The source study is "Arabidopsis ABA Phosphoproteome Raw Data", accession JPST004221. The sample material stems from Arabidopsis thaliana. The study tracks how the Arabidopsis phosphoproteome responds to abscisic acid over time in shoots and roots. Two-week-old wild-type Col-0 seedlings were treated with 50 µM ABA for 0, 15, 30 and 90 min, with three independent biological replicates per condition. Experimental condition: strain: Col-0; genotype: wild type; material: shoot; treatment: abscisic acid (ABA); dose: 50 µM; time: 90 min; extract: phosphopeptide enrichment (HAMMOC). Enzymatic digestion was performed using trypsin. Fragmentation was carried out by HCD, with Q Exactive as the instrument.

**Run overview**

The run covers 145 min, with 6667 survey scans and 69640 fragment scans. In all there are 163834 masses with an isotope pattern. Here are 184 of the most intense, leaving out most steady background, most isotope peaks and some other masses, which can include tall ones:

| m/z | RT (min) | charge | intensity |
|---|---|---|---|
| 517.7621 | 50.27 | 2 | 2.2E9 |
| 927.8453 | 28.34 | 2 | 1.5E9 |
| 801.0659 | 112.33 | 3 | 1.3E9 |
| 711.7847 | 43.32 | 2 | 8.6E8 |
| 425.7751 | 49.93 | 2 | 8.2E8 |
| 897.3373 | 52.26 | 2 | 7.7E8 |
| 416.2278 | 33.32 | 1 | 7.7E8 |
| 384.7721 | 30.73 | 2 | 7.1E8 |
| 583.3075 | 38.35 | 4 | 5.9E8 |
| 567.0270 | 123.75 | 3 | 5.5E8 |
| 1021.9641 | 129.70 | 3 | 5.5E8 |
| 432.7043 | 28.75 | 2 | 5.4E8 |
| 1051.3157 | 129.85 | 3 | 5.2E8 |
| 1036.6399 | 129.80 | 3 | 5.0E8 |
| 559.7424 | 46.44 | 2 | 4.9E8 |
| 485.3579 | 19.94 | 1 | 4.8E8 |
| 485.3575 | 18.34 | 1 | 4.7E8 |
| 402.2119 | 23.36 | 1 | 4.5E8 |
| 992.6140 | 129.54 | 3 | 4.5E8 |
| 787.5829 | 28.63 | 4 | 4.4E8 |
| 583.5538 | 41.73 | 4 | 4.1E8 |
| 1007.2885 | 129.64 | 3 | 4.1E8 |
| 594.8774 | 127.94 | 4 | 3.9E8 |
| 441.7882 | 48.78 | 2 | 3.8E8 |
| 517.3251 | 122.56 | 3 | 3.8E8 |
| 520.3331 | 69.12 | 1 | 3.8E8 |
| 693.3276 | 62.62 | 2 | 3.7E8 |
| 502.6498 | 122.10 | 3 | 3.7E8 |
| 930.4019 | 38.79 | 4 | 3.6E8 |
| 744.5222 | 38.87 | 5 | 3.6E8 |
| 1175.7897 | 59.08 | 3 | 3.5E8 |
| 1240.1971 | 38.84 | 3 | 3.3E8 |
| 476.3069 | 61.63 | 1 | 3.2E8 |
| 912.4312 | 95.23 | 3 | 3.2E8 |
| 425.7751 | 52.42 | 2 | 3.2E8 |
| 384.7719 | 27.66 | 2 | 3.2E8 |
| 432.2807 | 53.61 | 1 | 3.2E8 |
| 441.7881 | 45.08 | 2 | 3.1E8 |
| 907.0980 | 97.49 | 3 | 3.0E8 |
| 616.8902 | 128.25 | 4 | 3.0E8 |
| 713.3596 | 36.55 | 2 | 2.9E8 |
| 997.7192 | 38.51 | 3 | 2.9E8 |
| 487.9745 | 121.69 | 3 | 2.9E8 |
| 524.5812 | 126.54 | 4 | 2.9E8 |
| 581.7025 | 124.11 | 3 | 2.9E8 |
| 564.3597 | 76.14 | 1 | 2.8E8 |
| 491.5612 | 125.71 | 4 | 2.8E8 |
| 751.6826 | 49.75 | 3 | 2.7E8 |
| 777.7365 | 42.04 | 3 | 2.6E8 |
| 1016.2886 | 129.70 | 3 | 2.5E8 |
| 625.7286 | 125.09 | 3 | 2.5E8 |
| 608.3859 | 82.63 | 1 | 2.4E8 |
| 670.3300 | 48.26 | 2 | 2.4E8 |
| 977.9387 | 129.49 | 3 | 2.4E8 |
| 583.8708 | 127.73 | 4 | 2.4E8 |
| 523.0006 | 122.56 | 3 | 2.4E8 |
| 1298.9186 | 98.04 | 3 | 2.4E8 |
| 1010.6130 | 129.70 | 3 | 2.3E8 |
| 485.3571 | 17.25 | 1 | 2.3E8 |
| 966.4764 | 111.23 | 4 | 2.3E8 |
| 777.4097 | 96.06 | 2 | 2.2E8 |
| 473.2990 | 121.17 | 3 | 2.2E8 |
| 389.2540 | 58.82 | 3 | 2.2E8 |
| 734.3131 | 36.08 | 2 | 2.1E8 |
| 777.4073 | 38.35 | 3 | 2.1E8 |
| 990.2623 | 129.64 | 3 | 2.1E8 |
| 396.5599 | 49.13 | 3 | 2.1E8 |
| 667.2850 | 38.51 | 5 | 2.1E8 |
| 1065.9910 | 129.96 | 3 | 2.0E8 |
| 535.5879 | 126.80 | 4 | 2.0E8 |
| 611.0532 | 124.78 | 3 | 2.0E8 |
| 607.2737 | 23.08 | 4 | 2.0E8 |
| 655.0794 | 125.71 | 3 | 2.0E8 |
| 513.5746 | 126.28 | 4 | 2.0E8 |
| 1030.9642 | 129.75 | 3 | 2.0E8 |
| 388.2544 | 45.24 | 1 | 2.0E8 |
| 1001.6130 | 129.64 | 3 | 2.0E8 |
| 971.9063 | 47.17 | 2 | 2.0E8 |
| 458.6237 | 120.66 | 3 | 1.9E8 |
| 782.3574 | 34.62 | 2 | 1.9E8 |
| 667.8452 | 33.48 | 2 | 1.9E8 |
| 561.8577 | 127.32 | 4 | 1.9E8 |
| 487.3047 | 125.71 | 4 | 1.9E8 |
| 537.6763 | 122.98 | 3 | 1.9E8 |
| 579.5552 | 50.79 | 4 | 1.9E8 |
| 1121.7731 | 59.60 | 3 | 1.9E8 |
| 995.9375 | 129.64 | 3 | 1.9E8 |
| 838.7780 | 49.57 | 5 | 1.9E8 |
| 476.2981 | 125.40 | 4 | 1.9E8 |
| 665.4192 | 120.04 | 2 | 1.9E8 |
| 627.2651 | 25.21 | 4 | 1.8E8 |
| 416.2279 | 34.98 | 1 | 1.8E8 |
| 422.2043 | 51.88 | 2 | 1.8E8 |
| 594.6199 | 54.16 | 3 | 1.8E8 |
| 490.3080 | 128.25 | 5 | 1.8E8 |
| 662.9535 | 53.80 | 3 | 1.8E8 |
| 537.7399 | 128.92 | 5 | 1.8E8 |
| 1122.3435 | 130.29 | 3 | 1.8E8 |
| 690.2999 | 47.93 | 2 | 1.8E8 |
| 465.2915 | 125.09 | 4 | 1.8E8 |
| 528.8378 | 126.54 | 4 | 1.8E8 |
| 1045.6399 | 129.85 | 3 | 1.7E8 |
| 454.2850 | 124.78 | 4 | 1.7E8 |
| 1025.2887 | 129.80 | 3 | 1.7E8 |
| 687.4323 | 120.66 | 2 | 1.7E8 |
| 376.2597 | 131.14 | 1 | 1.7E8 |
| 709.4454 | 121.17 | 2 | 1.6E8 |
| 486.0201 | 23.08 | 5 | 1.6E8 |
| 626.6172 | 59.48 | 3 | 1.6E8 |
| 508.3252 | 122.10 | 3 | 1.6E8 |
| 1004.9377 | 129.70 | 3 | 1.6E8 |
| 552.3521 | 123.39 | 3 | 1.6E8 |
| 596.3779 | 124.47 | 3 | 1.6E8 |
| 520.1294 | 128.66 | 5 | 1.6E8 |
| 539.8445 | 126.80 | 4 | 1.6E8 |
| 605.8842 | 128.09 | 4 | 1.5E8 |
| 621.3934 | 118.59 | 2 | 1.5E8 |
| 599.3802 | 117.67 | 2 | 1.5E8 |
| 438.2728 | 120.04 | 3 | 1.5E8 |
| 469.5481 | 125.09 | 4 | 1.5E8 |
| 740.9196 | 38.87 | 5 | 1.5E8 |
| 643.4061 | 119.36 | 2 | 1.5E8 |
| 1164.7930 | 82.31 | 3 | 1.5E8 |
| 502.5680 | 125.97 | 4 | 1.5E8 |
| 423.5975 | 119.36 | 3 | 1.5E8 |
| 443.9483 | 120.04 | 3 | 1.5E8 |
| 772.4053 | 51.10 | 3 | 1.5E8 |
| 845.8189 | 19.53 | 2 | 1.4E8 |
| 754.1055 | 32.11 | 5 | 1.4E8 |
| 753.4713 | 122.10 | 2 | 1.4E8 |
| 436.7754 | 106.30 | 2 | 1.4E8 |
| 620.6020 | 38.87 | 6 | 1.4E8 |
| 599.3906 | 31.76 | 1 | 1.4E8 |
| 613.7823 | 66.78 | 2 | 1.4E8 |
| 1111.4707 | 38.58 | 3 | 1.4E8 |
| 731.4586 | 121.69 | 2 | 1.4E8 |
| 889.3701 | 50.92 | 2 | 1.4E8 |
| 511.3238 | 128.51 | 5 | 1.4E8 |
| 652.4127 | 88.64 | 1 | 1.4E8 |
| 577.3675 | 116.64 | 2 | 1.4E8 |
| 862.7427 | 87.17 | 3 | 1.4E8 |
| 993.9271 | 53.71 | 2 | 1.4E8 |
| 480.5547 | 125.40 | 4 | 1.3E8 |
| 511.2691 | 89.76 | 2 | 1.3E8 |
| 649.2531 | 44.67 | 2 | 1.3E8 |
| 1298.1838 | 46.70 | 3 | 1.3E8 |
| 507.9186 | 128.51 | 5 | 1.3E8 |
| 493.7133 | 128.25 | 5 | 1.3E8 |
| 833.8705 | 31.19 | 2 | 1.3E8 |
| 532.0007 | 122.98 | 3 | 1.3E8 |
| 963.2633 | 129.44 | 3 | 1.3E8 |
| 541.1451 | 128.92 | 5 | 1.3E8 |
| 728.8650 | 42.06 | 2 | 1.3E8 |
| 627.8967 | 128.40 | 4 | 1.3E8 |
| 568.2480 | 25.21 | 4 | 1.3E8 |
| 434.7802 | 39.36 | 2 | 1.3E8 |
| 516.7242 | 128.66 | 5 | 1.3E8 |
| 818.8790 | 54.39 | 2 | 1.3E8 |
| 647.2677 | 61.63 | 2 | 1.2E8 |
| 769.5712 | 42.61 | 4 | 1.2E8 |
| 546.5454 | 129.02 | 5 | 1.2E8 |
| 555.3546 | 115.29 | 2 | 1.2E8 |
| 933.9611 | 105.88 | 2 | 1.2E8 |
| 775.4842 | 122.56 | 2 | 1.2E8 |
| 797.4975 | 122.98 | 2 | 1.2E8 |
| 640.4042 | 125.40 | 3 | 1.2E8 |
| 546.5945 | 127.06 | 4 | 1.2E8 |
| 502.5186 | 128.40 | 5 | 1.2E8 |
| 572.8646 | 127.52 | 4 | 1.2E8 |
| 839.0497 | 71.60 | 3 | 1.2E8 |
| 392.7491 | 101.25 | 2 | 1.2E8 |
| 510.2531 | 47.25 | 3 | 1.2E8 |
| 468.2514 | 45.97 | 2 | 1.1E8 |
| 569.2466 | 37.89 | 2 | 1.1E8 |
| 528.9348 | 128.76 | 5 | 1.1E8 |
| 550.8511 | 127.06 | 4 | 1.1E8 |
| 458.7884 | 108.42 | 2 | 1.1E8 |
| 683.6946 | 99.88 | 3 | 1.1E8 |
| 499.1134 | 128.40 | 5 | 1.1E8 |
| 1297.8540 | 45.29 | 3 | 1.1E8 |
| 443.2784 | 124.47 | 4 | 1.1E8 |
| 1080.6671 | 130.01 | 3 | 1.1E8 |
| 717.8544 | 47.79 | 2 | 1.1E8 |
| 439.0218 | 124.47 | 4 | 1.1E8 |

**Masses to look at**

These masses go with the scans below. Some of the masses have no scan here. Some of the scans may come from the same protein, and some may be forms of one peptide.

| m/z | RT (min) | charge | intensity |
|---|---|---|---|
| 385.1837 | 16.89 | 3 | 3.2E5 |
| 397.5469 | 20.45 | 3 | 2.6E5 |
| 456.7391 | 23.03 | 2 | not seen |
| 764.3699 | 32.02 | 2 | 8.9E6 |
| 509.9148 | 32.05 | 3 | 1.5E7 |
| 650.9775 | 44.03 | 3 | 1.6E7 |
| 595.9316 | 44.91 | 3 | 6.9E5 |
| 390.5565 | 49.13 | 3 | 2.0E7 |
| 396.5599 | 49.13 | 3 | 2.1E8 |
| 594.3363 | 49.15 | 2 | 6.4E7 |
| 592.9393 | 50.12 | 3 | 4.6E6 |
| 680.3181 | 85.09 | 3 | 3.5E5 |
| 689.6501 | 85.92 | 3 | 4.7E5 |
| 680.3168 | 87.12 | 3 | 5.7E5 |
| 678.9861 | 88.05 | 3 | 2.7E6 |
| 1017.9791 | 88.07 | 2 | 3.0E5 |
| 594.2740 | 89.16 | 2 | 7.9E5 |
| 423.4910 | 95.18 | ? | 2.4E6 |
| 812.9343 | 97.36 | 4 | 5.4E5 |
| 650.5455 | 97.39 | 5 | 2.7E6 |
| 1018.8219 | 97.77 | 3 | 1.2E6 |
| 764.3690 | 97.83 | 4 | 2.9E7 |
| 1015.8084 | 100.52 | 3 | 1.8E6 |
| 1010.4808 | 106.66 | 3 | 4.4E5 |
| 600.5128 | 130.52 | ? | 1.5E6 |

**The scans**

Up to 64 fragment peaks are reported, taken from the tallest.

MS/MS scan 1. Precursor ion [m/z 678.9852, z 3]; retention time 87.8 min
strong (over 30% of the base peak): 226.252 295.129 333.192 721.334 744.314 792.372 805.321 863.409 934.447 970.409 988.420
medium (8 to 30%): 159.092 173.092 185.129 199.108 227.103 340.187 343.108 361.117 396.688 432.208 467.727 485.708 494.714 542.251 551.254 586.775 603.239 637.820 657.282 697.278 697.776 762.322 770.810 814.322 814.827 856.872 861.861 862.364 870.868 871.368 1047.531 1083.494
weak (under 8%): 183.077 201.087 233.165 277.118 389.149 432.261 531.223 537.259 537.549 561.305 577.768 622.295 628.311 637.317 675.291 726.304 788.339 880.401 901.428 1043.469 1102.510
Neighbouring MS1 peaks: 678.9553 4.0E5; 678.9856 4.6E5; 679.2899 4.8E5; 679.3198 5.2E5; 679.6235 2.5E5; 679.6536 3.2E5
Top hit: EAC[+57.0215]KWSPELAAAC[+57.0215]EVWK (prob. 0.99)
Source protein: Ribulose bisphosphate carboxylase large chain (rbcL, O03042)
Fragment assignments: 333.19 (y2), 432.26 (y3), 561.31 (y4), 721.33 (y5), 792.37 (y6), 396.69 (y6^2), 863.41 (y7), 432.21 (y7^2), 934.45 (y8), 467.73 (y8^2), 1047.53 (y9), 637.32 (y11^2), 201.09 (b2), 361.12 (b3), 675.29 (b5), 762.32 (b6), 988.42 (b8), 494.71 (b8^2), 551.25 (b9^2), 586.78 (b10^2), 622.30 (b11^2), 628.31 (y11-H2O^2), 183.08 (b2-H2O), 343.11 (b3-H2O), 657.28 (b5-H2O), 744.31 (b6-H2O), 970.41 (b8-H2O), 485.71 (b8-H2O^2), 1083.49 (b9-H2O), 542.25 (b9-H2O^2), 577.77 (b10-H2O^2), 173.09 (a2), 185.13 (internal-LA), 199.11 (internal-PE-CO), 227.10 (internal-PE), 340.19 (internal-PEL), 389.15 (internal-C[+57.0215]EV), 159.09 (Imm-W), 637.82 (y11^2 iso1)

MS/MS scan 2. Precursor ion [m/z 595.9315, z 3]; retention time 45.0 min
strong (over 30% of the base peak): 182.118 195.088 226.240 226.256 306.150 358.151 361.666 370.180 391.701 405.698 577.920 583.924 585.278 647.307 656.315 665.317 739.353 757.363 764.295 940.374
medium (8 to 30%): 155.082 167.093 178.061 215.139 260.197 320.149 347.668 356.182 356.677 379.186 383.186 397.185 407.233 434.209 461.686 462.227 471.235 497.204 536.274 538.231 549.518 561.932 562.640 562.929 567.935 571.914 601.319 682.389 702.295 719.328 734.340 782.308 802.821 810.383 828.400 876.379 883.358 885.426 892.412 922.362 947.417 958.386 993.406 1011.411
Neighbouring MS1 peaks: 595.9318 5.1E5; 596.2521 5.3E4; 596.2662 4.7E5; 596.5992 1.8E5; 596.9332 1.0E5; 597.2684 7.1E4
Top hit: GHYLNATAGTC[+47.9847]EEMIK (prob. 0.40); else GHYLNATAGTC[+47.9847]EEMLK (prob. 0.40); else something unlisted (prob. 0.20)
Source protein: Ribulose bisphosphate carboxylase large chain (rbcL, O03042) (or a close relative)
Fragment assignments, taking the likeliest candidate: 260.20 (y2), 958.39 (y8), 195.09 (b2), 358.15 (b3), 471.24 (b4), 585.28 (b5), 656.32 (b6), 757.36 (b7), 379.19 (b7^2), 828.40 (b8), 885.43 (b9), 782.31 (y6-H2O), 883.36 (y7-H2O), 940.37 (y8-H2O), 1011.41 (y9-H2O), 320.15 (b6-NH3^2), 739.35 (b7-H2O), 370.18 (b7-H2O^2), 810.38 (b8-H2O), 405.70 (b8-H2O^2), 434.21 (b9-H2O^2), 167.09 (a2)

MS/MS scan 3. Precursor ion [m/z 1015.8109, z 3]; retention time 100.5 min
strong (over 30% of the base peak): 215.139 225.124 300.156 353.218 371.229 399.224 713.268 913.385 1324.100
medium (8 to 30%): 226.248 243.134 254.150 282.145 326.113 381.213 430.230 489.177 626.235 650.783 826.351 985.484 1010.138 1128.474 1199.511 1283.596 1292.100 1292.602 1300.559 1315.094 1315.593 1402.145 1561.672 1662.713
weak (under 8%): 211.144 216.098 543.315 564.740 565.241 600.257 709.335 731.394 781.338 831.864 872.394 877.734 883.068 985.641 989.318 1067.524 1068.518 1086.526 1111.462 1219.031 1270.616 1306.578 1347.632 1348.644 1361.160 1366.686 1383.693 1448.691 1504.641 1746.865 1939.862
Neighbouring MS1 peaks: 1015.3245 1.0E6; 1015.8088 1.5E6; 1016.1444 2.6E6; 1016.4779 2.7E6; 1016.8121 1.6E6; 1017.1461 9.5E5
Top hit: ELGVPIVM[+15.9949]HDYLTGGFTANTSLSHYC[+47.9847]R (prob. 0.90)
Source protein: Ribulose bisphosphate carboxylase large chain (rbcL, O03042)
Fragment assignments: 326.11 (y2), 489.18 (y3), 626.24 (y4), 713.27 (y5), 826.35 (y6), 913.39 (y7), 1128.47 (y9), 564.74 (y9^2), 1199.51 (y10), 600.26 (y10^2), 1300.56 (y11), 650.78 (y11^2), 1504.64 (y13), 1561.67 (y14), 781.34 (y14^2), 1662.71 (y15), 831.86 (y15^2), 1219.03 (y21^2), 1324.10 (y23^2), 1402.15 (y25^2), 243.13 (b2), 300.16 (b3), 399.22 (b4), 1270.62 (b11), 1383.69 (b12), 1292.10 (y23-CH4SO^2), 1315.09 (y23-H2O^2), 1315.59 (y23-NH3^2), 225.12 (b2-H2O), 282.15 (b3-H2O), 381.21 (b4-H2O), 215.14 (a2), 371.23 (a4), 1010.14 (precursor-NH3^3), 211.14 (internal-PI), 216.10 (internal-NT), 254.15 (internal-GVP), 709.34 (internal-PIVM[+15.9949]HD), 565.24 (y9^2 iso1), 1292.60 (y23-CH4SO^2 iso1)

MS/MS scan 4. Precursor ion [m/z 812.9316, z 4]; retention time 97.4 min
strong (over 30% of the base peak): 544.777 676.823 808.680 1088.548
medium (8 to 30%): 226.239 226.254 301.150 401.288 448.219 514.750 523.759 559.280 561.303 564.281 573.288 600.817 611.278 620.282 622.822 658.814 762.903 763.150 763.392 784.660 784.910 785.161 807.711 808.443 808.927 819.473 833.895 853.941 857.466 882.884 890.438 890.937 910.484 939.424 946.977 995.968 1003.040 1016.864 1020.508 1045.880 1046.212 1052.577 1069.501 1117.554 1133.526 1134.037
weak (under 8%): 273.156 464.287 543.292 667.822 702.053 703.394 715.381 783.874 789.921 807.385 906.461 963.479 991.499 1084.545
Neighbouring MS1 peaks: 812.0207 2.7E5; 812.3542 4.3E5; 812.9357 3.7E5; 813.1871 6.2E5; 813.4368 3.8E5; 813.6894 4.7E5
Top hit: LSGGDHIHAGTVVGKLEGDRESTLGFVDLLR (prob. 0.90)
Source protein: Ribulose bisphosphate carboxylase large chain (rbcL, O03042)
Fragment assignments: 401.29 (y3), 819.47 (y7), 703.39 (y12^2), 853.94 (y15^2), 910.48 (y16^2), 1003.04 (y18^2), 1052.58 (y19^2), 702.05 (y19^3), 1016.86 (y29^3), 762.90 (y29^4), 1045.88 (y30^3), 784.66 (y30^4), 523.76 (b11^2), 573.29 (b12^2), 622.82 (b13^2), 715.38 (b15^2), 514.75 (b11-H2O^2), 564.28 (b12-H2O^2), 808.68 (precursor-NH3^4), 763.15 (y29^4 iso1), 784.91 (y30^4 iso1), 785.16 (y30^4 iso2), 808.93 (precursor-NH3^4 iso1), 1046.21 (y30^3 iso1)

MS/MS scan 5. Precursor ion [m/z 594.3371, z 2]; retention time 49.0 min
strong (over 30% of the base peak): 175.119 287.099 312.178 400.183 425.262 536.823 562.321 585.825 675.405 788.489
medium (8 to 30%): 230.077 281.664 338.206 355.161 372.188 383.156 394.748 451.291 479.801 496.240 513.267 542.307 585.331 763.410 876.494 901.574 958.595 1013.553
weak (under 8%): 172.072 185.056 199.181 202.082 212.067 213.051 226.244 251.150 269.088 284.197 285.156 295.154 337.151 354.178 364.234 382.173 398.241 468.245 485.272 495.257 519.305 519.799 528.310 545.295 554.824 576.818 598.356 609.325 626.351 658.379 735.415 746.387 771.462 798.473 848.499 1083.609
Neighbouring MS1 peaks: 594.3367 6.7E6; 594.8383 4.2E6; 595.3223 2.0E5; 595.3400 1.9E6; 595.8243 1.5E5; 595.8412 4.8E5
Top hit: DNGLLLHIHR (prob. 0.99)
Source protein: Ribulose bisphosphate carboxylase large chain (rbcL, O03042)
Fragment assignments: 175.12 (y1), 312.18 (y2), 425.26 (y3), 562.32 (y4), 675.41 (y5), 338.21 (y5^2), 788.49 (y6), 394.75 (y6^2), 901.57 (y7), 451.29 (y7^2), 958.60 (y8), 479.80 (y8^2), 536.82 (y9^2), 230.08 (b2), 287.10 (b3), 400.18 (b4), 513.27 (b5), 626.35 (b6), 763.41 (b7), 876.49 (b8), 1013.55 (b9), 295.15 (y2-NH3), 545.30 (y4-NH3), 658.38 (y5-NH3), 771.46 (y6-NH3), 528.31 (y9-NH3^2), 212.07 (b2-H2O), 213.05 (b2-NH3), 269.09 (b3-H2O), 382.17 (b4-H2O), 383.16 (b4-NH3), 495.26 (b5-H2O), 496.24 (b5-NH3), 609.33 (b6-NH3), 746.39 (b7-NH3), 202.08 (a2), 372.19 (a4), 485.27 (a5), 598.36 (a6), 735.42 (a7), 848.50 (a8), 585.33 (precursor-H2O^2), 585.83 (precursor-NH3^2), 172.07 (internal-NG), 251.15 (internal-LH), 284.20 (internal-GLL), 285.16 (internal-NGL), 364.23 (internal-LLH), 398.24 (internal-NGLL)

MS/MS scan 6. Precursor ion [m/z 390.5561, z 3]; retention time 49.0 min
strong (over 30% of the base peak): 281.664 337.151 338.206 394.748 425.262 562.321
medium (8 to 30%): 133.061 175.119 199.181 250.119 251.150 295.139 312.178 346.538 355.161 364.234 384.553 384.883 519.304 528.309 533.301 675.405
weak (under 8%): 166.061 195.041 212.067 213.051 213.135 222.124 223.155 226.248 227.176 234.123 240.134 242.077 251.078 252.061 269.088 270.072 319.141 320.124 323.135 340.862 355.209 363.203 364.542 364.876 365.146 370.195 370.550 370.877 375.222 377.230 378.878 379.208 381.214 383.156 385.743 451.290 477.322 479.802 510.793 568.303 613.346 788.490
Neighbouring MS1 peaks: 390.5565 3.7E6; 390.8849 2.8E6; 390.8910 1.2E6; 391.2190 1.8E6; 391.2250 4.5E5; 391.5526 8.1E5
Compared with scan 5, this peptide measures about 18.01 Da lighter. The peaks in common include that scan's y3, y4, y5, y5^2, y6, y6^2, y7^2 and y8^2. Shifted by that mass: that scan's b2 to 212.07, b3 to 269.09.
Top hit: D[-18.0106]NGLLLHIHR (prob. 0.85); else something unlisted (prob. 0.15)
Source protein: Ribulose bisphosphate carboxylase large chain (rbcL, O03042)
Fragment assignments: 175.12 (y1), 312.18 (y2), 425.26 (y3), 213.14 (y3^2), 562.32 (y4), 281.66 (y4^2), 675.41 (y5), 338.21 (y5^2), 788.49 (y6), 394.75 (y6^2), 451.29 (y7^2), 479.80 (y8^2), 212.07 (b2), 269.09 (b3), 528.31 (y9-NH3^2), 195.04 (b2-NH3), 251.08 (b3-H2O), 252.06 (b3-NH3), 365.15 (b4-NH3), 384.55 (precursor-H2O^3), 384.88 (precursor-NH3^3), 199.18 (internal-LL-CO), 223.16 (internal-LH-CO), 227.18 (internal-LL), 251.15 (internal-LH), 364.23 (internal-LLH), 477.32 (internal-LLLH)

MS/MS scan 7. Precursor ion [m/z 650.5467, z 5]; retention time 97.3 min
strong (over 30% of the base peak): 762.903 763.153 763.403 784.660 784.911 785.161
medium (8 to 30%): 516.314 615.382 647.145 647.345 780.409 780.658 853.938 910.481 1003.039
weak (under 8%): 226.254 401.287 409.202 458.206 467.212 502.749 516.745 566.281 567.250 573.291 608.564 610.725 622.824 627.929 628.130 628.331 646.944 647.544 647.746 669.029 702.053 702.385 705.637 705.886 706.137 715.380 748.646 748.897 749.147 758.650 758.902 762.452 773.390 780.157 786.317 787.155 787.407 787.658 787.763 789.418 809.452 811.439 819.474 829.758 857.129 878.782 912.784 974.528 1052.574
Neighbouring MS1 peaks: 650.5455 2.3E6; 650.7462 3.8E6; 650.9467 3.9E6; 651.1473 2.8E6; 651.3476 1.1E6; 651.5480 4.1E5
The same neutral mass as scan 4, at another charge and at about the same time. The peaks in common include that scan's b15^2, y3, y7, y15^2, y16^2, y18^2, y19^2 and y19^3.
Top hit: LSGGDHIHAGTVVGKLEGDRESTLGFVDLLR (prob. 0.99)
Source protein: Ribulose bisphosphate carboxylase large chain (rbcL, O03042)
Fragment assignments: 401.29 (y3), 516.31 (y4), 615.38 (y5), 762.45 (y6), 819.47 (y7), 789.42 (y14^2), 853.94 (y15^2), 910.48 (y16^2), 974.53 (y17^2), 1003.04 (y18^2), 669.03 (y18^3), 1052.57 (y19^2), 702.05 (y19^3), 787.76 (y22^3), 811.44 (y23^3), 857.13 (y24^3), 627.93 (y30^5), 567.25 (b6), 409.20 (b8^2), 573.29 (b12^2), 622.82 (b13^2), 715.38 (b15^2), 829.76 (b25^3), 878.78 (b26^3), 780.41 (y14-H2O^2), 763.40 (b16-NH3^2), 646.94 (precursor-H2O^5), 647.15 (precursor-NH3^5), 628.13 (y30^5 iso1), 628.33 (y30^5 iso2), 647.35 (precursor-NH3^5 iso1), 647.54 (precursor-NH3^5 iso2), 647.75 (precursor-NH3^5 iso3), 702.39 (y19^3 iso1)

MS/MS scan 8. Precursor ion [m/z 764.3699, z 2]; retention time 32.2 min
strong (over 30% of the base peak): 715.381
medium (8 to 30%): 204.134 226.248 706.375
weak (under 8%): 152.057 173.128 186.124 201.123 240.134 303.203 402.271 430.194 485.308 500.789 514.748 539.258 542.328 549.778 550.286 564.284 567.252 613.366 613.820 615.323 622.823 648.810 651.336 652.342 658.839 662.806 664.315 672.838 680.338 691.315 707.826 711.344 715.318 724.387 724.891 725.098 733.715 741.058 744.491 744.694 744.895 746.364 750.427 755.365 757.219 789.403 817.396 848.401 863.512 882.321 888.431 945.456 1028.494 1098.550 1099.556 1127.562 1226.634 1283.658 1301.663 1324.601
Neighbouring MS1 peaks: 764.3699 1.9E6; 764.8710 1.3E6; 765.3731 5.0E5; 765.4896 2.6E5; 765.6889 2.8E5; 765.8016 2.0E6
Top hit: LSGGDHIHAGT[+79.9663]VVGK (prob. 0.99)
Source protein: Ribulose bisphosphate carboxylase large chain (rbcL, O03042)
Fragment assignments: 204.13 (y2), 303.20 (y3), 402.27 (y4), 711.34 (y7), 848.40 (y8), 1098.55 (y10), 549.78 (y10^2), 664.32 (y13^2), 707.83 (y14^2), 201.12 (b2), 430.19 (b5), 567.25 (b6), 680.34 (b7), 817.40 (b8), 888.43 (b9), 945.46 (b10), 1324.60 (b13), 662.81 (b13^2), 691.32 (b14^2), 186.12 (y2-H2O), 485.31 (y5-H3PO4), 542.33 (y6-H3PO4), 613.37 (y7-H3PO4), 750.43 (y8-H3PO4), 863.51 (y9-H3PO4), 500.79 (y10-H3PO4^2), 615.32 (y13-H3PO4^2), 658.84 (y14-H3PO4^2), 240.13 (b3-H2O), 1028.49 (b11-H3PO4), 514.75 (b11-H3PO4^2), 1127.56 (b12-H3PO4), 564.28 (b12-H3PO4^2), 1226.63 (b13-H3PO4), 613.82 (b13-H3PO4^2), 1283.66 (b14-H3PO4), 173.13 (a2), 539.26 (a6), 652.34 (a7), 789.40 (a8), 715.38 (precursor-H3PO4^2), 755.37 (precursor-H2O^2), 1099.56 (y10 iso1)

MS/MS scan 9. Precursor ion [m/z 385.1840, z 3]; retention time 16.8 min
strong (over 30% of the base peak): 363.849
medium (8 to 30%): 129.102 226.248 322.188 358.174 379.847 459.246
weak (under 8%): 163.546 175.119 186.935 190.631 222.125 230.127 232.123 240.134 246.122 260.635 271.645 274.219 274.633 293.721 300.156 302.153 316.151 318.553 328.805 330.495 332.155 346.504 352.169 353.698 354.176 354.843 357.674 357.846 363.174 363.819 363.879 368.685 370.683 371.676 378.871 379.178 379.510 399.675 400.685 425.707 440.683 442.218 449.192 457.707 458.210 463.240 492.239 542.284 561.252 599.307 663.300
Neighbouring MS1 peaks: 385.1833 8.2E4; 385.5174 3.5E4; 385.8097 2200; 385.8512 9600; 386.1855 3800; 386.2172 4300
Top hit: [-17.0265]-QKNHGM[+15.9949]HFR (prob. 0.99)
Source protein: Ribulose bisphosphate carboxylase large chain (rbcL, O03042)
Fragment assignments: 175.12 (y1), 322.19 (y2), 459.25 (y3), 230.13 (y3^2), 663.30 (y5), 332.16 (y5^2), 400.69 (y6^2), 457.71 (y7^2), 240.13 (b2), 354.18 (b3), 246.12 (b4^2), 274.63 (b5^2), 442.22 (y3-NH3), 542.28 (y4-CH4SO), 599.31 (y5-CH4SO), 300.16 (y5-CH4SO^2), 368.69 (y6-CH4SO^2), 425.71 (y7-CH4SO^2), 449.19 (y7-NH3^2), 222.13 (b2-H2O), 363.85 (precursor-CH4SO^3), 379.18 (precursor-H2O^3), 379.51 (precursor-NH3^3)

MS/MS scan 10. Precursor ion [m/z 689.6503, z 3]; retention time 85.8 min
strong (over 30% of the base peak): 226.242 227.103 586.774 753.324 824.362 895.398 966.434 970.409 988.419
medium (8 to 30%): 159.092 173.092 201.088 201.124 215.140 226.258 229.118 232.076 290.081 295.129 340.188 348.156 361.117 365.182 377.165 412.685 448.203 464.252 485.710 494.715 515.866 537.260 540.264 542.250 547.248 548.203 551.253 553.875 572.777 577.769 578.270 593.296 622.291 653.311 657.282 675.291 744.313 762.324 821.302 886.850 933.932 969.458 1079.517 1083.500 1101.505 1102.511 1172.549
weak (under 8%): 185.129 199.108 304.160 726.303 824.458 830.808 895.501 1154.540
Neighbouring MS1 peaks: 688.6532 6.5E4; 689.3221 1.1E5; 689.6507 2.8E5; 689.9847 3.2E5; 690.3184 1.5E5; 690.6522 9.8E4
Compared with scan 1, this peptide measures about 32.00 Da heavier. Recurring here: that scan's b3, b5, b6, b8, b8^2, b9^2, b10^2 and b11^2. Shifted by that mass: that scan's y2 to 365.18, y3 to 464.25, y4 to 593.30, y5 to 753.32, y6 to 824.36.
Top hit: EAC[+57.0215]KWSPELAAAC[+57.0215]EVW[+31.9898]K (prob. 0.90)
Source protein: Ribulose bisphosphate carboxylase large chain (rbcL, O03042)
Fragment assignments: 365.18 (y2), 464.25 (y3), 593.30 (y4), 753.32 (y5), 377.17 (y5^2), 824.36 (y6), 412.69 (y6^2), 895.40 (y7), 448.20 (y7^2), 966.43 (y8), 1079.52 (y9), 540.26 (y9^2), 653.31 (y11^2), 933.93 (y15^2), 969.46 (y16^2), 201.09 (b2), 361.12 (b3), 675.29 (b5), 762.32 (b6), 988.42 (b8), 494.72 (b8^2), 1101.51 (b9), 551.25 (b9^2), 1172.55 (b10), 586.77 (b10^2), 622.29 (b11^2), 348.16 (y2-NH3), 657.28 (b5-H2O), 744.31 (b6-H2O), 970.41 (b8-H2O), 485.71 (b8-H2O^2), 1083.50 (b9-H2O), 542.25 (b9-H2O^2), 1154.54 (b10-H2O), 577.77 (b10-H2O^2), 173.09 (a2), 185.13 (internal-LA), 199.11 (internal-PE-CO), 201.12 (internal-EV-CO), 227.10 (internal-PE), 229.12 (internal-EV), 232.08 (internal-AC[+57.0215]), 290.08 (internal-C[+57.0215]E), 340.19 (internal-PEL), 159.09 (Imm-W), 578.27 (b10-H2O^2 iso1), 1102.51 (b9 iso1)

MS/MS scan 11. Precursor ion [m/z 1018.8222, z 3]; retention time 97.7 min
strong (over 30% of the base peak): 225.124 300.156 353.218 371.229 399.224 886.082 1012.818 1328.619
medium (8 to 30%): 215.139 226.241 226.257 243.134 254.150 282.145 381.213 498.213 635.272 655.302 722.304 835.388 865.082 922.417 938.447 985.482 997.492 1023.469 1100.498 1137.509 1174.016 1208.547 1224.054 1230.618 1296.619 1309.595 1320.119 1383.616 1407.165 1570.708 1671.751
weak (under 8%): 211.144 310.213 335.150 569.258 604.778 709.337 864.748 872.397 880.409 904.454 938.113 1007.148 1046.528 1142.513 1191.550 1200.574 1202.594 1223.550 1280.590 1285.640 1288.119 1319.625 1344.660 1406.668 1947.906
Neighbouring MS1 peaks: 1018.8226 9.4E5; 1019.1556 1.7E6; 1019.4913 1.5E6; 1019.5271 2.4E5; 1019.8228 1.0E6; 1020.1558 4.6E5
Relative to scan 3, this peptide measures about 9.03 Da heavier. The peaks in common include that scan's b2, b3 and b4. Moved by the same mass: scan 3's y2 to 335.15, y3 to 498.21, y4 to 635.27, y5 to 722.30, y6 to 835.39.
Top hit: ELGVPIVM[+15.9949]HDYLTGGFTANTSLSHYC[+57.0215]R (prob. 0.99)
Source protein: Ribulose bisphosphate carboxylase large chain (rbcL, O03042)
Fragment assignments: 335.15 (y2), 498.21 (y3), 635.27 (y4), 722.30 (y5), 835.39 (y6), 922.42 (y7), 1023.47 (y8), 1137.51 (y9), 569.26 (y9^2), 1208.55 (y10), 604.78 (y10^2), 1309.60 (y11), 655.30 (y11^2), 1570.71 (y14), 1671.75 (y15), 1947.91 (y17), 1100.50 (y19^2), 1174.02 (y20^2), 1223.55 (y21^2), 1328.62 (y23^2), 1406.67 (y25^2), 938.11 (y25^3), 243.13 (b2), 300.16 (b3), 399.22 (b4), 1191.55 (y21-CH4SO^2), 1296.62 (y23-CH4SO^2), 225.12 (b2-H2O), 282.15 (b3-H2O), 381.21 (b4-H2O), 215.14 (a2), 371.23 (a4), 997.49 (precursor-CH4SO^3), 1012.82 (precursor-H2O^3), 211.14 (internal-PI), 254.15 (internal-GVP), 310.21 (internal-VPI), 709.34 (internal-PIVM[+15.9949]HD), 938.45 (y25^3 iso1), 1224.05 (y21^2 iso1), 1407.17 (y25^2 iso1)

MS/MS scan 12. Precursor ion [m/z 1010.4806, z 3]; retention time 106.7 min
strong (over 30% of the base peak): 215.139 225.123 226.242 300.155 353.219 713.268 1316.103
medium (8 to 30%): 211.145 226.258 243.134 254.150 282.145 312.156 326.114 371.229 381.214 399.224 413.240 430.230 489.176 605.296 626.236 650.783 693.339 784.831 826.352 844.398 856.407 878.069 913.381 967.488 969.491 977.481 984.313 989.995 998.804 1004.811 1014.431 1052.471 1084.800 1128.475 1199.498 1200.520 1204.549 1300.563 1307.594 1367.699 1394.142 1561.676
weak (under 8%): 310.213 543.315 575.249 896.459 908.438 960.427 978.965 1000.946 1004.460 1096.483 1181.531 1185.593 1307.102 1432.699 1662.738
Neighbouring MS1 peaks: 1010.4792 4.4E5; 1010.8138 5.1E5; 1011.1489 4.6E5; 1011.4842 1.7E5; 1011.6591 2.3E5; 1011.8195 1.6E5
Against scan 3, this peptide measures about 15.99 Da lighter. Shared peaks include scan 3's y4, y5, y6, y7, y9, y11, y11^2 and y14. Shifted by that mass, divided by the ion's charge: scan 3's b12 to 1367.70, y23^2 to 1316.10, y25^2 to 1394.14.
Top hit: ELGVPIVMHDYLTGGFTANTSLSHYC[+47.9847]R (prob. 0.90)
Source protein: Ribulose bisphosphate carboxylase large chain (rbcL, O03042)
Fragment assignments: 326.11 (y2), 489.18 (y3), 626.24 (y4), 713.27 (y5), 826.35 (y6), 913.38 (y7), 1014.43 (y8), 1128.48 (y9), 1300.56 (y11), 650.78 (y11^2), 1561.68 (y14), 1316.10 (y23^2), 1394.14 (y25^2), 243.13 (b2), 300.16 (b3), 399.22 (b4), 1367.70 (b12), 1307.10 (y23-H2O^2), 1307.59 (y23-NH3^2), 225.12 (b2-H2O), 282.15 (b3-H2O), 381.21 (b4-H2O), 215.14 (a2), 371.23 (a4), 211.15 (internal-PI), 254.15 (internal-GVP), 310.21 (internal-VPI), 693.34 (internal-PIVMHD)

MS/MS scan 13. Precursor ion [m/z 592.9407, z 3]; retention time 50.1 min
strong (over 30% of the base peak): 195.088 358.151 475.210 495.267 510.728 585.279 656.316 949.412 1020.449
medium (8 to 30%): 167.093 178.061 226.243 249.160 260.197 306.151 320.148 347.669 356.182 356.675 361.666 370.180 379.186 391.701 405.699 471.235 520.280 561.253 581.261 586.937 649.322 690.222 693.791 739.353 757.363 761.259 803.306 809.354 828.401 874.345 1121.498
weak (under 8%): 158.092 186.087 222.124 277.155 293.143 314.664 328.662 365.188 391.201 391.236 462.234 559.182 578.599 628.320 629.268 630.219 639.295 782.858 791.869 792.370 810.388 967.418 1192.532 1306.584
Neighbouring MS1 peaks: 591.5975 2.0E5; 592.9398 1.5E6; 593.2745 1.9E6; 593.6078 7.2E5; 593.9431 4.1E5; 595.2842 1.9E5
Top hit: GHYLNATAGT[-18.0106]C[+57.0215]EEMIK (prob. 0.45); else GHYLNATAGT[-18.0106]C[+57.0215]EEMLK (prob. 0.45)
Source protein: Ribulose bisphosphate carboxylase large chain (rbcL, O03042) (or a close relative)
Fragment assignments, taking the likeliest candidate: 260.20 (y2), 391.24 (y3), 520.28 (y4), 649.32 (y5), 809.35 (y6), 949.41 (y8), 475.21 (y8^2), 1020.45 (y9), 510.73 (y9^2), 1121.50 (y10), 561.25 (y10^2), 1192.53 (y11), 1306.58 (y12), 791.87 (y14^2), 195.09 (b2), 358.15 (b3), 471.24 (b4), 585.28 (b5), 293.14 (b5^2), 656.32 (b6), 328.66 (b6^2), 757.36 (b7), 379.19 (b7^2), 828.40 (b8), 629.27 (b12^2), 693.79 (b13^2), 782.86 (y14-H2O^2), 639.30 (b6-NH3), 320.15 (b6-NH3^2), 739.35 (b7-H2O), 370.18 (b7-H2O^2), 810.39 (b8-H2O), 405.70 (b8-H2O^2), 167.09 (a2), 628.32 (a6), 586.94 (precursor-H2O^3), 158.09 (internal-NA-CO), 186.09 (internal-NA), 249.16 (internal-YL-CO), 277.16 (internal-YL), 391.20 (internal-YLN), 462.23 (internal-YLNA), 792.37 (y14^2 iso1)

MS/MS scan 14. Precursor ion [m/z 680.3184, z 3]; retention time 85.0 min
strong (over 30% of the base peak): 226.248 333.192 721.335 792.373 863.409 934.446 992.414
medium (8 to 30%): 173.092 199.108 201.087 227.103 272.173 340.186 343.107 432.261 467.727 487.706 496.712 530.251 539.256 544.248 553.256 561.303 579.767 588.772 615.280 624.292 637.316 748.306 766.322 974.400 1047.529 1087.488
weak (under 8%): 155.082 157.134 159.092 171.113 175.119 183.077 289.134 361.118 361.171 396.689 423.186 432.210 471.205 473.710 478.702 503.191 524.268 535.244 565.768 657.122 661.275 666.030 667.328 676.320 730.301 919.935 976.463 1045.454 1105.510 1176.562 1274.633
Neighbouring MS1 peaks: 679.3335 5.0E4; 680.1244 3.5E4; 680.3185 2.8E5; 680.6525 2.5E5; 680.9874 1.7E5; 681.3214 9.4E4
Against scan 1, this peptide measures about 4.00 Da heavier. The peaks in common include that scan's y6, y6^2, y7, y7^2, y8, y8^2, y9 and y11^2. Shifted by that mass, divided by the ion's charge: scan 1's b6 to 766.32, b8 to 992.41, b8^2 to 496.71, b9^2 to 553.26, b10^2 to 588.77.
Top hit: EAC[+57.0215]KW[+3.9949]SPELAAAC[+57.0215]EVWK (prob. 0.90)
Source protein: Ribulose bisphosphate carboxylase large chain (rbcL, O03042)
Fragment assignments: 333.19 (y2), 432.26 (y3), 561.30 (y4), 721.34 (y5), 361.17 (y5^2), 792.37 (y6), 396.69 (y6^2), 863.41 (y7), 432.21 (y7^2), 934.45 (y8), 467.73 (y8^2), 1047.53 (y9), 524.27 (y9^2), 1176.56 (y10), 637.32 (y11^2), 919.94 (y15^2), 201.09 (b2), 361.12 (b3), 766.32 (b6), 992.41 (b8), 496.71 (b8^2), 1105.51 (b9), 553.26 (b9^2), 588.77 (b10^2), 624.29 (b11^2), 183.08 (b2-H2O), 343.11 (b3-H2O), 471.21 (b4-H2O), 661.28 (b5-H2O), 748.31 (b6-H2O), 423.19 (b7-H2O^2), 974.40 (b8-H2O), 487.71 (b8-H2O^2), 1087.49 (b9-H2O), 544.25 (b9-H2O^2), 579.77 (b10-H2O^2), 615.28 (b11-H2O^2), 173.09 (a2), 199.11 (internal-PE-CO), 227.10 (internal-PE), 289.13 (internal-C[+57.0215]K), 340.19 (internal-PEL), 159.09 (Imm-W)

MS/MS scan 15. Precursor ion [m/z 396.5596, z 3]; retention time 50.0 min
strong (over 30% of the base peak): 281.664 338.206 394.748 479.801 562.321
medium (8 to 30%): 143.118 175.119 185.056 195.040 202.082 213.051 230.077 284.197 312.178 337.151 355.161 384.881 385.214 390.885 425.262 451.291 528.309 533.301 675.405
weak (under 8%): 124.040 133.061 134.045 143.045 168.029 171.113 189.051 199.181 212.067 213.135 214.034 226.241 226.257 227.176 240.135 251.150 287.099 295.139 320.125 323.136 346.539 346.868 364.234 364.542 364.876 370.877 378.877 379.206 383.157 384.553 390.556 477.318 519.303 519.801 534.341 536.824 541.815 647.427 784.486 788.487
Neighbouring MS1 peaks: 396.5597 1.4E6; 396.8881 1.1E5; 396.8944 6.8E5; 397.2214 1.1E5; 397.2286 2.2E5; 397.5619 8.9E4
The same neutral mass as scan 5, in a different charge state. Recurring here: that scan's y4, y5, y5^2, y6, y6^2, y7^2, y8^2 and y9^2.
Top hit: DNGLLLHIHR (prob. 0.99)
Source protein: Ribulose bisphosphate carboxylase large chain (rbcL, O03042)
Fragment assignments: 175.12 (y1), 312.18 (y2), 425.26 (y3), 213.14 (y3^2), 562.32 (y4), 281.66 (y4^2), 675.41 (y5), 338.21 (y5^2), 788.49 (y6), 394.75 (y6^2), 451.29 (y7^2), 479.80 (y8^2), 536.82 (y9^2), 230.08 (b2), 287.10 (b3), 528.31 (y9-NH3^2), 212.07 (b2-H2O), 213.05 (b2-NH3), 383.16 (b4-NH3), 202.08 (a2), 390.56 (precursor-H2O^3), 390.89 (precursor-NH3^3), 143.12 (internal-GL-CO), 171.11 (internal-GL), 199.18 (internal-LL-CO), 227.18 (internal-LL), 251.15 (internal-LH), 284.20 (internal-GLL), 364.23 (internal-LLH), 477.32 (internal-LLLH)

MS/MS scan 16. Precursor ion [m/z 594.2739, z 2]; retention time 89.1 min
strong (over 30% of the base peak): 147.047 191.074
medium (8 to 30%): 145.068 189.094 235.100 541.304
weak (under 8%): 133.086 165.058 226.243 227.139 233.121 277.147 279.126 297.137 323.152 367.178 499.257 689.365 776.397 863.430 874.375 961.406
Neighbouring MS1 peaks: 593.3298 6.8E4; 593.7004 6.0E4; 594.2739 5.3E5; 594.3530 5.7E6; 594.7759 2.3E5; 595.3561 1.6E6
Top hit: [+42.0106]-ALSSSLS[+79.9663]C[+57.0215]IK (prob. 0.40); else [+42.0106]-ALSSS[+79.9663]LSC[+57.0215]IK (prob. 0.40); else [+42.0106]-ALSS[+79.9663]SLSC[+57.0215]IK (prob. 0.10)
Source protein: TIR domain-containing protein (AXX17_At5g39510, A0A178UNL4)
Fragment assignments, taking the likeliest candidate: 874.38 (y7), 961.41 (y8), 227.14 (b2), 689.37 (y6-H3PO4), 776.40 (y7-H3PO4), 863.43 (y8-H3PO4)

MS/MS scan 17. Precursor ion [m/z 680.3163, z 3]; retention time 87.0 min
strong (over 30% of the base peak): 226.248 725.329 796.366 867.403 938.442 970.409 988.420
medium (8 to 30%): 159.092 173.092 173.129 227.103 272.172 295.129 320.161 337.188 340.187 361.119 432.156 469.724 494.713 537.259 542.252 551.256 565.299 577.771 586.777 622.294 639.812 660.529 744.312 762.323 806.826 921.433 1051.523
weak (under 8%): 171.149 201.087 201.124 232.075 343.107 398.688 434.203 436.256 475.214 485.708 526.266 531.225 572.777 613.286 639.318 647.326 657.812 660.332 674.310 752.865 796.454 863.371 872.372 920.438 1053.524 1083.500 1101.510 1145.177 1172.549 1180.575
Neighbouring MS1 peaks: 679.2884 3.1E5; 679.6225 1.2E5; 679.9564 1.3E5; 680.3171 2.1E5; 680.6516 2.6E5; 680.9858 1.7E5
Against scan 1, the neutral mass is about 3.99 Da heavier. The peaks in common include that scan's b2, b3, b6, b8, b8^2, b9^2, b10^2 and b11^2. Shifted by that mass: that scan's y2 to 337.19, y3 to 436.26, y4 to 565.30, y5 to 725.33, y6 to 796.37.
Top hit: EAC[+57.0215]KWSPELAAAC[+57.0215]EVW[+3.9949]K (prob. 0.90)
Source protein: Ribulose bisphosphate carboxylase large chain (rbcL, O03042)
Fragment assignments: 337.19 (y2), 436.26 (y3), 565.30 (y4), 725.33 (y5), 796.37 (y6), 398.69 (y6^2), 867.40 (y7), 434.20 (y7^2), 938.44 (y8), 469.72 (y8^2), 1051.52 (y9), 526.27 (y9^2), 1180.58 (y10), 639.32 (y11^2), 201.09 (b2), 361.12 (b3), 762.32 (b6), 988.42 (b8), 494.71 (b8^2), 1101.51 (b9), 551.26 (b9^2), 1172.55 (b10), 586.78 (b10^2), 622.29 (b11^2), 657.81 (b12^2), 320.16 (y2-NH3), 920.44 (y8-H2O), 343.11 (b3-H2O), 744.31 (b6-H2O), 970.41 (b8-H2O), 485.71 (b8-H2O^2), 1083.50 (b9-H2O), 542.25 (b9-H2O^2), 577.77 (b10-H2O^2), 613.29 (b11-H2O^2), 173.09 (a2), 674.31 (precursor-H2O^3), 227.10 (internal-PE), 232.08 (internal-AC[+57.0215]), 340.19 (internal-PEL), 432.16 (internal-AAC[+57.0215]E), 475.21 (internal-C[+57.0215]KW), 159.09 (Imm-W)

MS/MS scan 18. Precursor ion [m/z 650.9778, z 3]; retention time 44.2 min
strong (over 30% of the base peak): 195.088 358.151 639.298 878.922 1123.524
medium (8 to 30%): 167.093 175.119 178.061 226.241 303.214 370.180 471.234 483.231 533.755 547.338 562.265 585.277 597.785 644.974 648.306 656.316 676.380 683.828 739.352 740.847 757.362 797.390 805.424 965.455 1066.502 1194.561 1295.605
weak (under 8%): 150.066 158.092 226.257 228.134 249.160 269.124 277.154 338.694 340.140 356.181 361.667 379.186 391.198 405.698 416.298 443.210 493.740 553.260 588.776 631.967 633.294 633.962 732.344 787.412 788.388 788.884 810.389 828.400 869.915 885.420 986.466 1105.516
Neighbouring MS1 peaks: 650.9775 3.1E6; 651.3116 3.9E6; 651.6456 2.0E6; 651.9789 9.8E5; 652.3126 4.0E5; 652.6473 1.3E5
Top hit: GHYLNATAGTC[+57.0215]EEMIKR (prob. 0.50); else GHYLNATAGTC[+57.0215]EEMLKR (prob. 0.50)
Source protein: Ribulose bisphosphate carboxylase large chain (rbcL, O03042) (or a close relative)
Fragment assignments, taking the likeliest candidate: 175.12 (y1), 303.21 (y2), 416.30 (y3), 547.34 (y4), 676.38 (y5), 338.69 (y5^2), 805.42 (y6), 965.46 (y7), 483.23 (y7^2), 1066.50 (y8), 533.76 (y8^2), 1123.52 (y9), 562.27 (y9^2), 1194.56 (y10), 597.79 (y10^2), 1295.61 (y11), 648.31 (y11^2), 683.83 (y12^2), 740.85 (y13^2), 797.39 (y14^2), 878.92 (y15^2), 631.97 (y16^3), 195.09 (b2), 358.15 (b3), 471.23 (b4), 585.28 (b5), 656.32 (b6), 757.36 (b7), 379.19 (b7^2), 828.40 (b8), 885.42 (b9), 443.21 (b9^2), 986.47 (b10), 493.74 (b10^2), 158.09 (y1-NH3), 787.41 (y6-H2O), 1105.52 (y9-H2O), 553.26 (y9-H2O^2), 588.78 (y10-H2O^2), 788.88 (y14-NH3^2), 869.92 (y15-H2O^2), 340.14 (b3-H2O), 739.35 (b7-H2O), 370.18 (b7-H2O^2), 810.39 (b8-H2O), 405.70 (b8-H2O^2), 167.09 (a2), 644.97 (precursor-H2O^3), 228.13 (internal-LN), 249.16 (internal-YL-CO), 277.15 (internal-YL), 391.20 (internal-YLN)

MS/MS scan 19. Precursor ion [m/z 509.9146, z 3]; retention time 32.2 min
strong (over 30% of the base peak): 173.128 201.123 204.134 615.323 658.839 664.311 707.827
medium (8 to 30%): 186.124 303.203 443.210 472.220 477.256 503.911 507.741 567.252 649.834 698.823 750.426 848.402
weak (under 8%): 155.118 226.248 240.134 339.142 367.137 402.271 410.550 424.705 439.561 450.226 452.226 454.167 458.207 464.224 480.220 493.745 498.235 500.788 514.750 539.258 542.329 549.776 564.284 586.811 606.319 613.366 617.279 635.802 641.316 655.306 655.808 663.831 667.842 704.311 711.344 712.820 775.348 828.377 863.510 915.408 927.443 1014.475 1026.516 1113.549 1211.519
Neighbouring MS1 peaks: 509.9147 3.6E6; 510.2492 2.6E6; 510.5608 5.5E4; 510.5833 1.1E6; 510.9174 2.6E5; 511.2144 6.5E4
The same neutral mass as scan 8, in a different charge state and at about the same time. The peaks in common include that scan's y2, y3, y4, y7, y8, y10^2, y13^2 and y14^2.
Top hit: LSGGDHIHAGT[+79.9663]VVGK (prob. 0.99)
Source protein: Ribulose bisphosphate carboxylase large chain (rbcL, O03042)
Fragment assignments: 204.13 (y2), 303.20 (y3), 402.27 (y4), 711.34 (y7), 848.40 (y8), 424.71 (y8^2), 549.78 (y10^2), 635.80 (y12^2), 664.31 (y13^2), 443.21 (y13^3), 707.83 (y14^2), 472.22 (y14^3), 201.12 (b2), 567.25 (b6), 186.12 (y2-H2O), 542.33 (y6-H3PO4), 613.37 (y7-H3PO4), 750.43 (y8-H3PO4), 863.51 (y9-H3PO4), 500.79 (y10-H3PO4^2), 586.81 (y12-H3PO4^2), 615.32 (y13-H3PO4^2), 655.31 (y13-H2O^2), 658.84 (y14-H3PO4^2), 698.82 (y14-H2O^2), 240.13 (b3-H2O), 927.44 (b10-H2O), 464.22 (b10-H2O^2), 514.75 (b11-H3PO4^2), 564.28 (b12-H3PO4^2), 173.13 (a2), 539.26 (a6), 477.26 (precursor-H3PO4^3), 503.91 (precursor-H2O^3), 367.14 (internal-GGDH), 655.81 (y13-H2O^2 iso1)

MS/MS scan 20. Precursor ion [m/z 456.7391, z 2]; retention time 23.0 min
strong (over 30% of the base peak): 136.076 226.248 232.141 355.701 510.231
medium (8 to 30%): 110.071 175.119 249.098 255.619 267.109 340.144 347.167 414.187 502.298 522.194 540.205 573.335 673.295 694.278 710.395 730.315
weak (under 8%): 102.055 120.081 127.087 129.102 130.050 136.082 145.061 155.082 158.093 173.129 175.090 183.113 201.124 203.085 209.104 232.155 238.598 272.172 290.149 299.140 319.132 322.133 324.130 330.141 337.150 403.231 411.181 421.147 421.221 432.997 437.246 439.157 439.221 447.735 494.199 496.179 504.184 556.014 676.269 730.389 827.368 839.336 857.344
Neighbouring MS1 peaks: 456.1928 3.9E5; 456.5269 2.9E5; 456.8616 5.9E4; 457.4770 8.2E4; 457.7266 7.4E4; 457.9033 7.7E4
Top hit: AMHAVIDR (prob. 0.99)
Source protein: Ribulose bisphosphate carboxylase large chain (rbcL, O03042)
Fragment assignments: 175.12 (y1), 290.15 (y2), 403.23 (y3), 502.30 (y4), 573.34 (y5), 710.40 (y6), 355.70 (y6^2), 421.22 (y7^2), 203.09 (b2), 340.14 (b3), 411.18 (b4), 158.09 (y1-NH3), 322.13 (b3-H2O), 175.09 (a2), 447.74 (precursor-H2O^2), 110.07 (Imm-H)

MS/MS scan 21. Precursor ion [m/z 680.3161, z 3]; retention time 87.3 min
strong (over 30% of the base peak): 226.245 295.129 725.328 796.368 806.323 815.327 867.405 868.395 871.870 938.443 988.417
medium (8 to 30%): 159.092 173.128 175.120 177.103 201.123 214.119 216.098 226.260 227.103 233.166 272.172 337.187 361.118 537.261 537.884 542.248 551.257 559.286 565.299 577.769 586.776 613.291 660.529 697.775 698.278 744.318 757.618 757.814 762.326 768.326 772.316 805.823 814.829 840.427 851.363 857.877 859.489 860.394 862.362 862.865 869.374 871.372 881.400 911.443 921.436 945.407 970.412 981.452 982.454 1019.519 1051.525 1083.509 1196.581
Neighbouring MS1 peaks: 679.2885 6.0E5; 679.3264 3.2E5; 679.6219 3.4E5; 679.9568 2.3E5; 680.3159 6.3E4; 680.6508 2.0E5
Same precursor as scan 17 and at about the same time. Recurring here: scan 17's b10^2, y2, y4, y5, y6, y7, y8 and y9.
Top hit: EAC[+57.0215]KWSPELAAAC[+57.0215]EVW[+3.9949]K (prob. 0.90)
Source protein: Ribulose bisphosphate carboxylase large chain (rbcL, O03042)
Fragment assignments: 337.19 (y2), 565.30 (y4), 725.33 (y5), 796.37 (y6), 867.41 (y7), 938.44 (y8), 1051.53 (y9), 361.12 (b3), 762.33 (b6), 988.42 (b8), 551.26 (b9^2), 586.78 (b10^2), 744.32 (b6-H2O), 970.41 (b8-H2O), 542.25 (b9-H2O^2), 577.77 (b10-H2O^2), 613.29 (b11-H2O^2), 214.12 (internal-AAA), 159.09 (Imm-W)

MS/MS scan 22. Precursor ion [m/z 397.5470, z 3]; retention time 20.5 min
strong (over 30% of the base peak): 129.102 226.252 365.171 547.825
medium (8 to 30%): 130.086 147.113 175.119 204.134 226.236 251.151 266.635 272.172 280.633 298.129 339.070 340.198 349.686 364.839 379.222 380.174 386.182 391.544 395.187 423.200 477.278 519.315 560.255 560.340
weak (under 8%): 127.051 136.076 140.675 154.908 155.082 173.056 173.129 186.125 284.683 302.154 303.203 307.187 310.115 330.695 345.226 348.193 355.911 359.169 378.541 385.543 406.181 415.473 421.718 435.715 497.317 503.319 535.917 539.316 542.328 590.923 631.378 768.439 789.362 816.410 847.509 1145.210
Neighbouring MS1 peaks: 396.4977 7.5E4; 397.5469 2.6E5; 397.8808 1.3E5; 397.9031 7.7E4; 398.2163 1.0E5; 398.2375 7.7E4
Top hit: GDHIHAGTVVGK (prob. 0.99)
Source protein: Ribulose bisphosphate carboxylase large chain (rbcL, O03042)
Fragment assignments: 147.11 (y1), 204.13 (y2), 303.20 (y3), 503.32 (y5), 560.34 (y6), 631.38 (y7), 768.44 (y8), 340.20 (y10^3), 378.54 (y11^3), 173.06 (b2), 310.12 (b3), 423.20 (b4), 560.26 (b5), 280.63 (b5^2), 789.36 (b8), 395.19 (b8^2), 129.10 (y1-H2O), 130.09 (y1-NH3), 186.13 (y2-H2O), 542.33 (y6-H2O), 307.19 (y7-H2O^2), 386.18 (b8-H2O^2), 435.72 (b9-H2O^2), 391.54 (precursor-H2O^3)

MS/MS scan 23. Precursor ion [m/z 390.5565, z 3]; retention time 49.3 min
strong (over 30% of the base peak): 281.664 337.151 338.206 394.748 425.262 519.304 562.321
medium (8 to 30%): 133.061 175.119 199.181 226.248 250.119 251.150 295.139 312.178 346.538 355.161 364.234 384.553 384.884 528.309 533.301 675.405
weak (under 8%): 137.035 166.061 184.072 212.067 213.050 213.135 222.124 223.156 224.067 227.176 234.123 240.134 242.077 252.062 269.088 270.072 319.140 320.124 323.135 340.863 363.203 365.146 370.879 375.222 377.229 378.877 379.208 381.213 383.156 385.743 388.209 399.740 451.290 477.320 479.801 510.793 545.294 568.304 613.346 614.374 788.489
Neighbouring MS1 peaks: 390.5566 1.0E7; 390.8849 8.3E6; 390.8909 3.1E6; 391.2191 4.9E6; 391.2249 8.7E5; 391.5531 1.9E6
The same precursor as scan 6 and at about the same time. Recurring here: scan 6's y4, y4^2, y5, y5^2, y6, y6^2, y7^2 and y8^2.
Top hit: D[-18.0106]NGLLLHIHR (prob. 0.85); else something unlisted (prob. 0.15)
Source protein: Ribulose bisphosphate carboxylase large chain (rbcL, O03042)
Fragment assignments: 175.12 (y1), 312.18 (y2), 425.26 (y3), 213.14 (y3^2), 562.32 (y4), 281.66 (y4^2), 675.41 (y5), 338.21 (y5^2), 788.49 (y6), 394.75 (y6^2), 451.29 (y7^2), 479.80 (y8^2), 212.07 (b2), 269.09 (b3), 545.29 (y4-NH3), 528.31 (y9-NH3^2), 252.06 (b3-NH3), 365.15 (b4-NH3), 184.07 (a2), 384.55 (precursor-H2O^3), 384.88 (precursor-NH3^3), 199.18 (internal-LL-CO), 223.16 (internal-LH-CO), 227.18 (internal-LL), 251.15 (internal-LH), 364.23 (internal-LLH), 388.21 (internal-HIH), 477.32 (internal-LLLH)

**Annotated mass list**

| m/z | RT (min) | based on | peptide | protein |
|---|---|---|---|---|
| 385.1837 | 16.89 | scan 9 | [-17.0265]-QKNHGM[+15.9949]HFR | rbcL |
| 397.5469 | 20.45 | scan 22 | GDHIHAGTVVGK | rbcL |
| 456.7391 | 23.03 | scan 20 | AMHAVIDR | rbcL |
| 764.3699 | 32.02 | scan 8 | LSGGDHIHAGT[+79.9663]VVGK | rbcL |
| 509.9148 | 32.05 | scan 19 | LSGGDHIHAGT[+79.9663]VVGK | rbcL |
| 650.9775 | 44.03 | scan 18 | GHYLNATAGTC[+57.0215]EEMIKR (I or L uncertain) | rbcL (or a close relative) |
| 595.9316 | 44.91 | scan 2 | GHYLNATAGTC[+47.9847]EEMIK (I or L uncertain) | rbcL (or a close relative) |
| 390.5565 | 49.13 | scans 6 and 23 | D[-18.0106]NGLLLHIHR | rbcL |
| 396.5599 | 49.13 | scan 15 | DNGLLLHIHR | rbcL |
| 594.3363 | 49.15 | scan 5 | DNGLLLHIHR | rbcL |
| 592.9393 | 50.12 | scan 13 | GHYLNATAGT[-18.0106]C[+57.0215]EEMIK (I or L uncertain) | rbcL (or a close relative) |
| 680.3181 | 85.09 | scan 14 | EAC[+57.0215]KW[+3.9949]SPELAAAC[+57.0215]EVWK | rbcL |
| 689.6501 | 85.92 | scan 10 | EAC[+57.0215]KWSPELAAAC[+57.0215]EVW[+31.9898]K | rbcL |
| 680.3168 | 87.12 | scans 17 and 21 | EAC[+57.0215]KWSPELAAAC[+57.0215]EVW[+3.9949]K | rbcL |
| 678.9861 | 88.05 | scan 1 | EAC[+57.0215]KWSPELAAAC[+57.0215]EVWK | rbcL |
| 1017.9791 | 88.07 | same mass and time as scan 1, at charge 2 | EAC[+57.0215]KWSPELAAAC[+57.0215]EVWK | rbcL |
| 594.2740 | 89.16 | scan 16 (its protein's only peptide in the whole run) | [+42.0106]-ALSSSLS[+79.9663]C[+57.0215]IK (site uncertain) | TIR domain-containing protein (A0A178UNL4) (rests on one peptide) |
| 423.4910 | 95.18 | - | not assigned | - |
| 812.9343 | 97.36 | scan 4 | LSGGDHIHAGTVVGKLEGDRESTLGFVDLLR | rbcL |
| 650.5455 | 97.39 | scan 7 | LSGGDHIHAGTVVGKLEGDRESTLGFVDLLR | rbcL |
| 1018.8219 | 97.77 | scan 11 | ELGVPIVM[+15.9949]HDYLTGGFTANTSLSHYC[+57.0215]R | rbcL |
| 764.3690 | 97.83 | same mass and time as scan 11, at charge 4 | ELGVPIVM[+15.9949]HDYLTGGFTANTSLSHYC[+57.0215]R | rbcL |
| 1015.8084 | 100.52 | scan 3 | ELGVPIVM[+15.9949]HDYLTGGFTANTSLSHYC[+47.9847]R | rbcL |
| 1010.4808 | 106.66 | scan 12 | ELGVPIVMHDYLTGGFTANTSLSHYC[+47.9847]R | rbcL |
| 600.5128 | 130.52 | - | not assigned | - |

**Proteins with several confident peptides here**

- Scans 1, 2, 3, 4, 5, 6, 7, 8, 9, 10, 11, 12, 13, 14, 15, 17, 18, 19, 20, 21, 22 and 23: 10 peptides of Ribulose bisphosphate carboxylase large chain (rbcL, O03042). These scans cover residues 237-253, 259-312, 320-350 and 447-463 of its 479 residues. 2 of the peptides could also come from a close relative.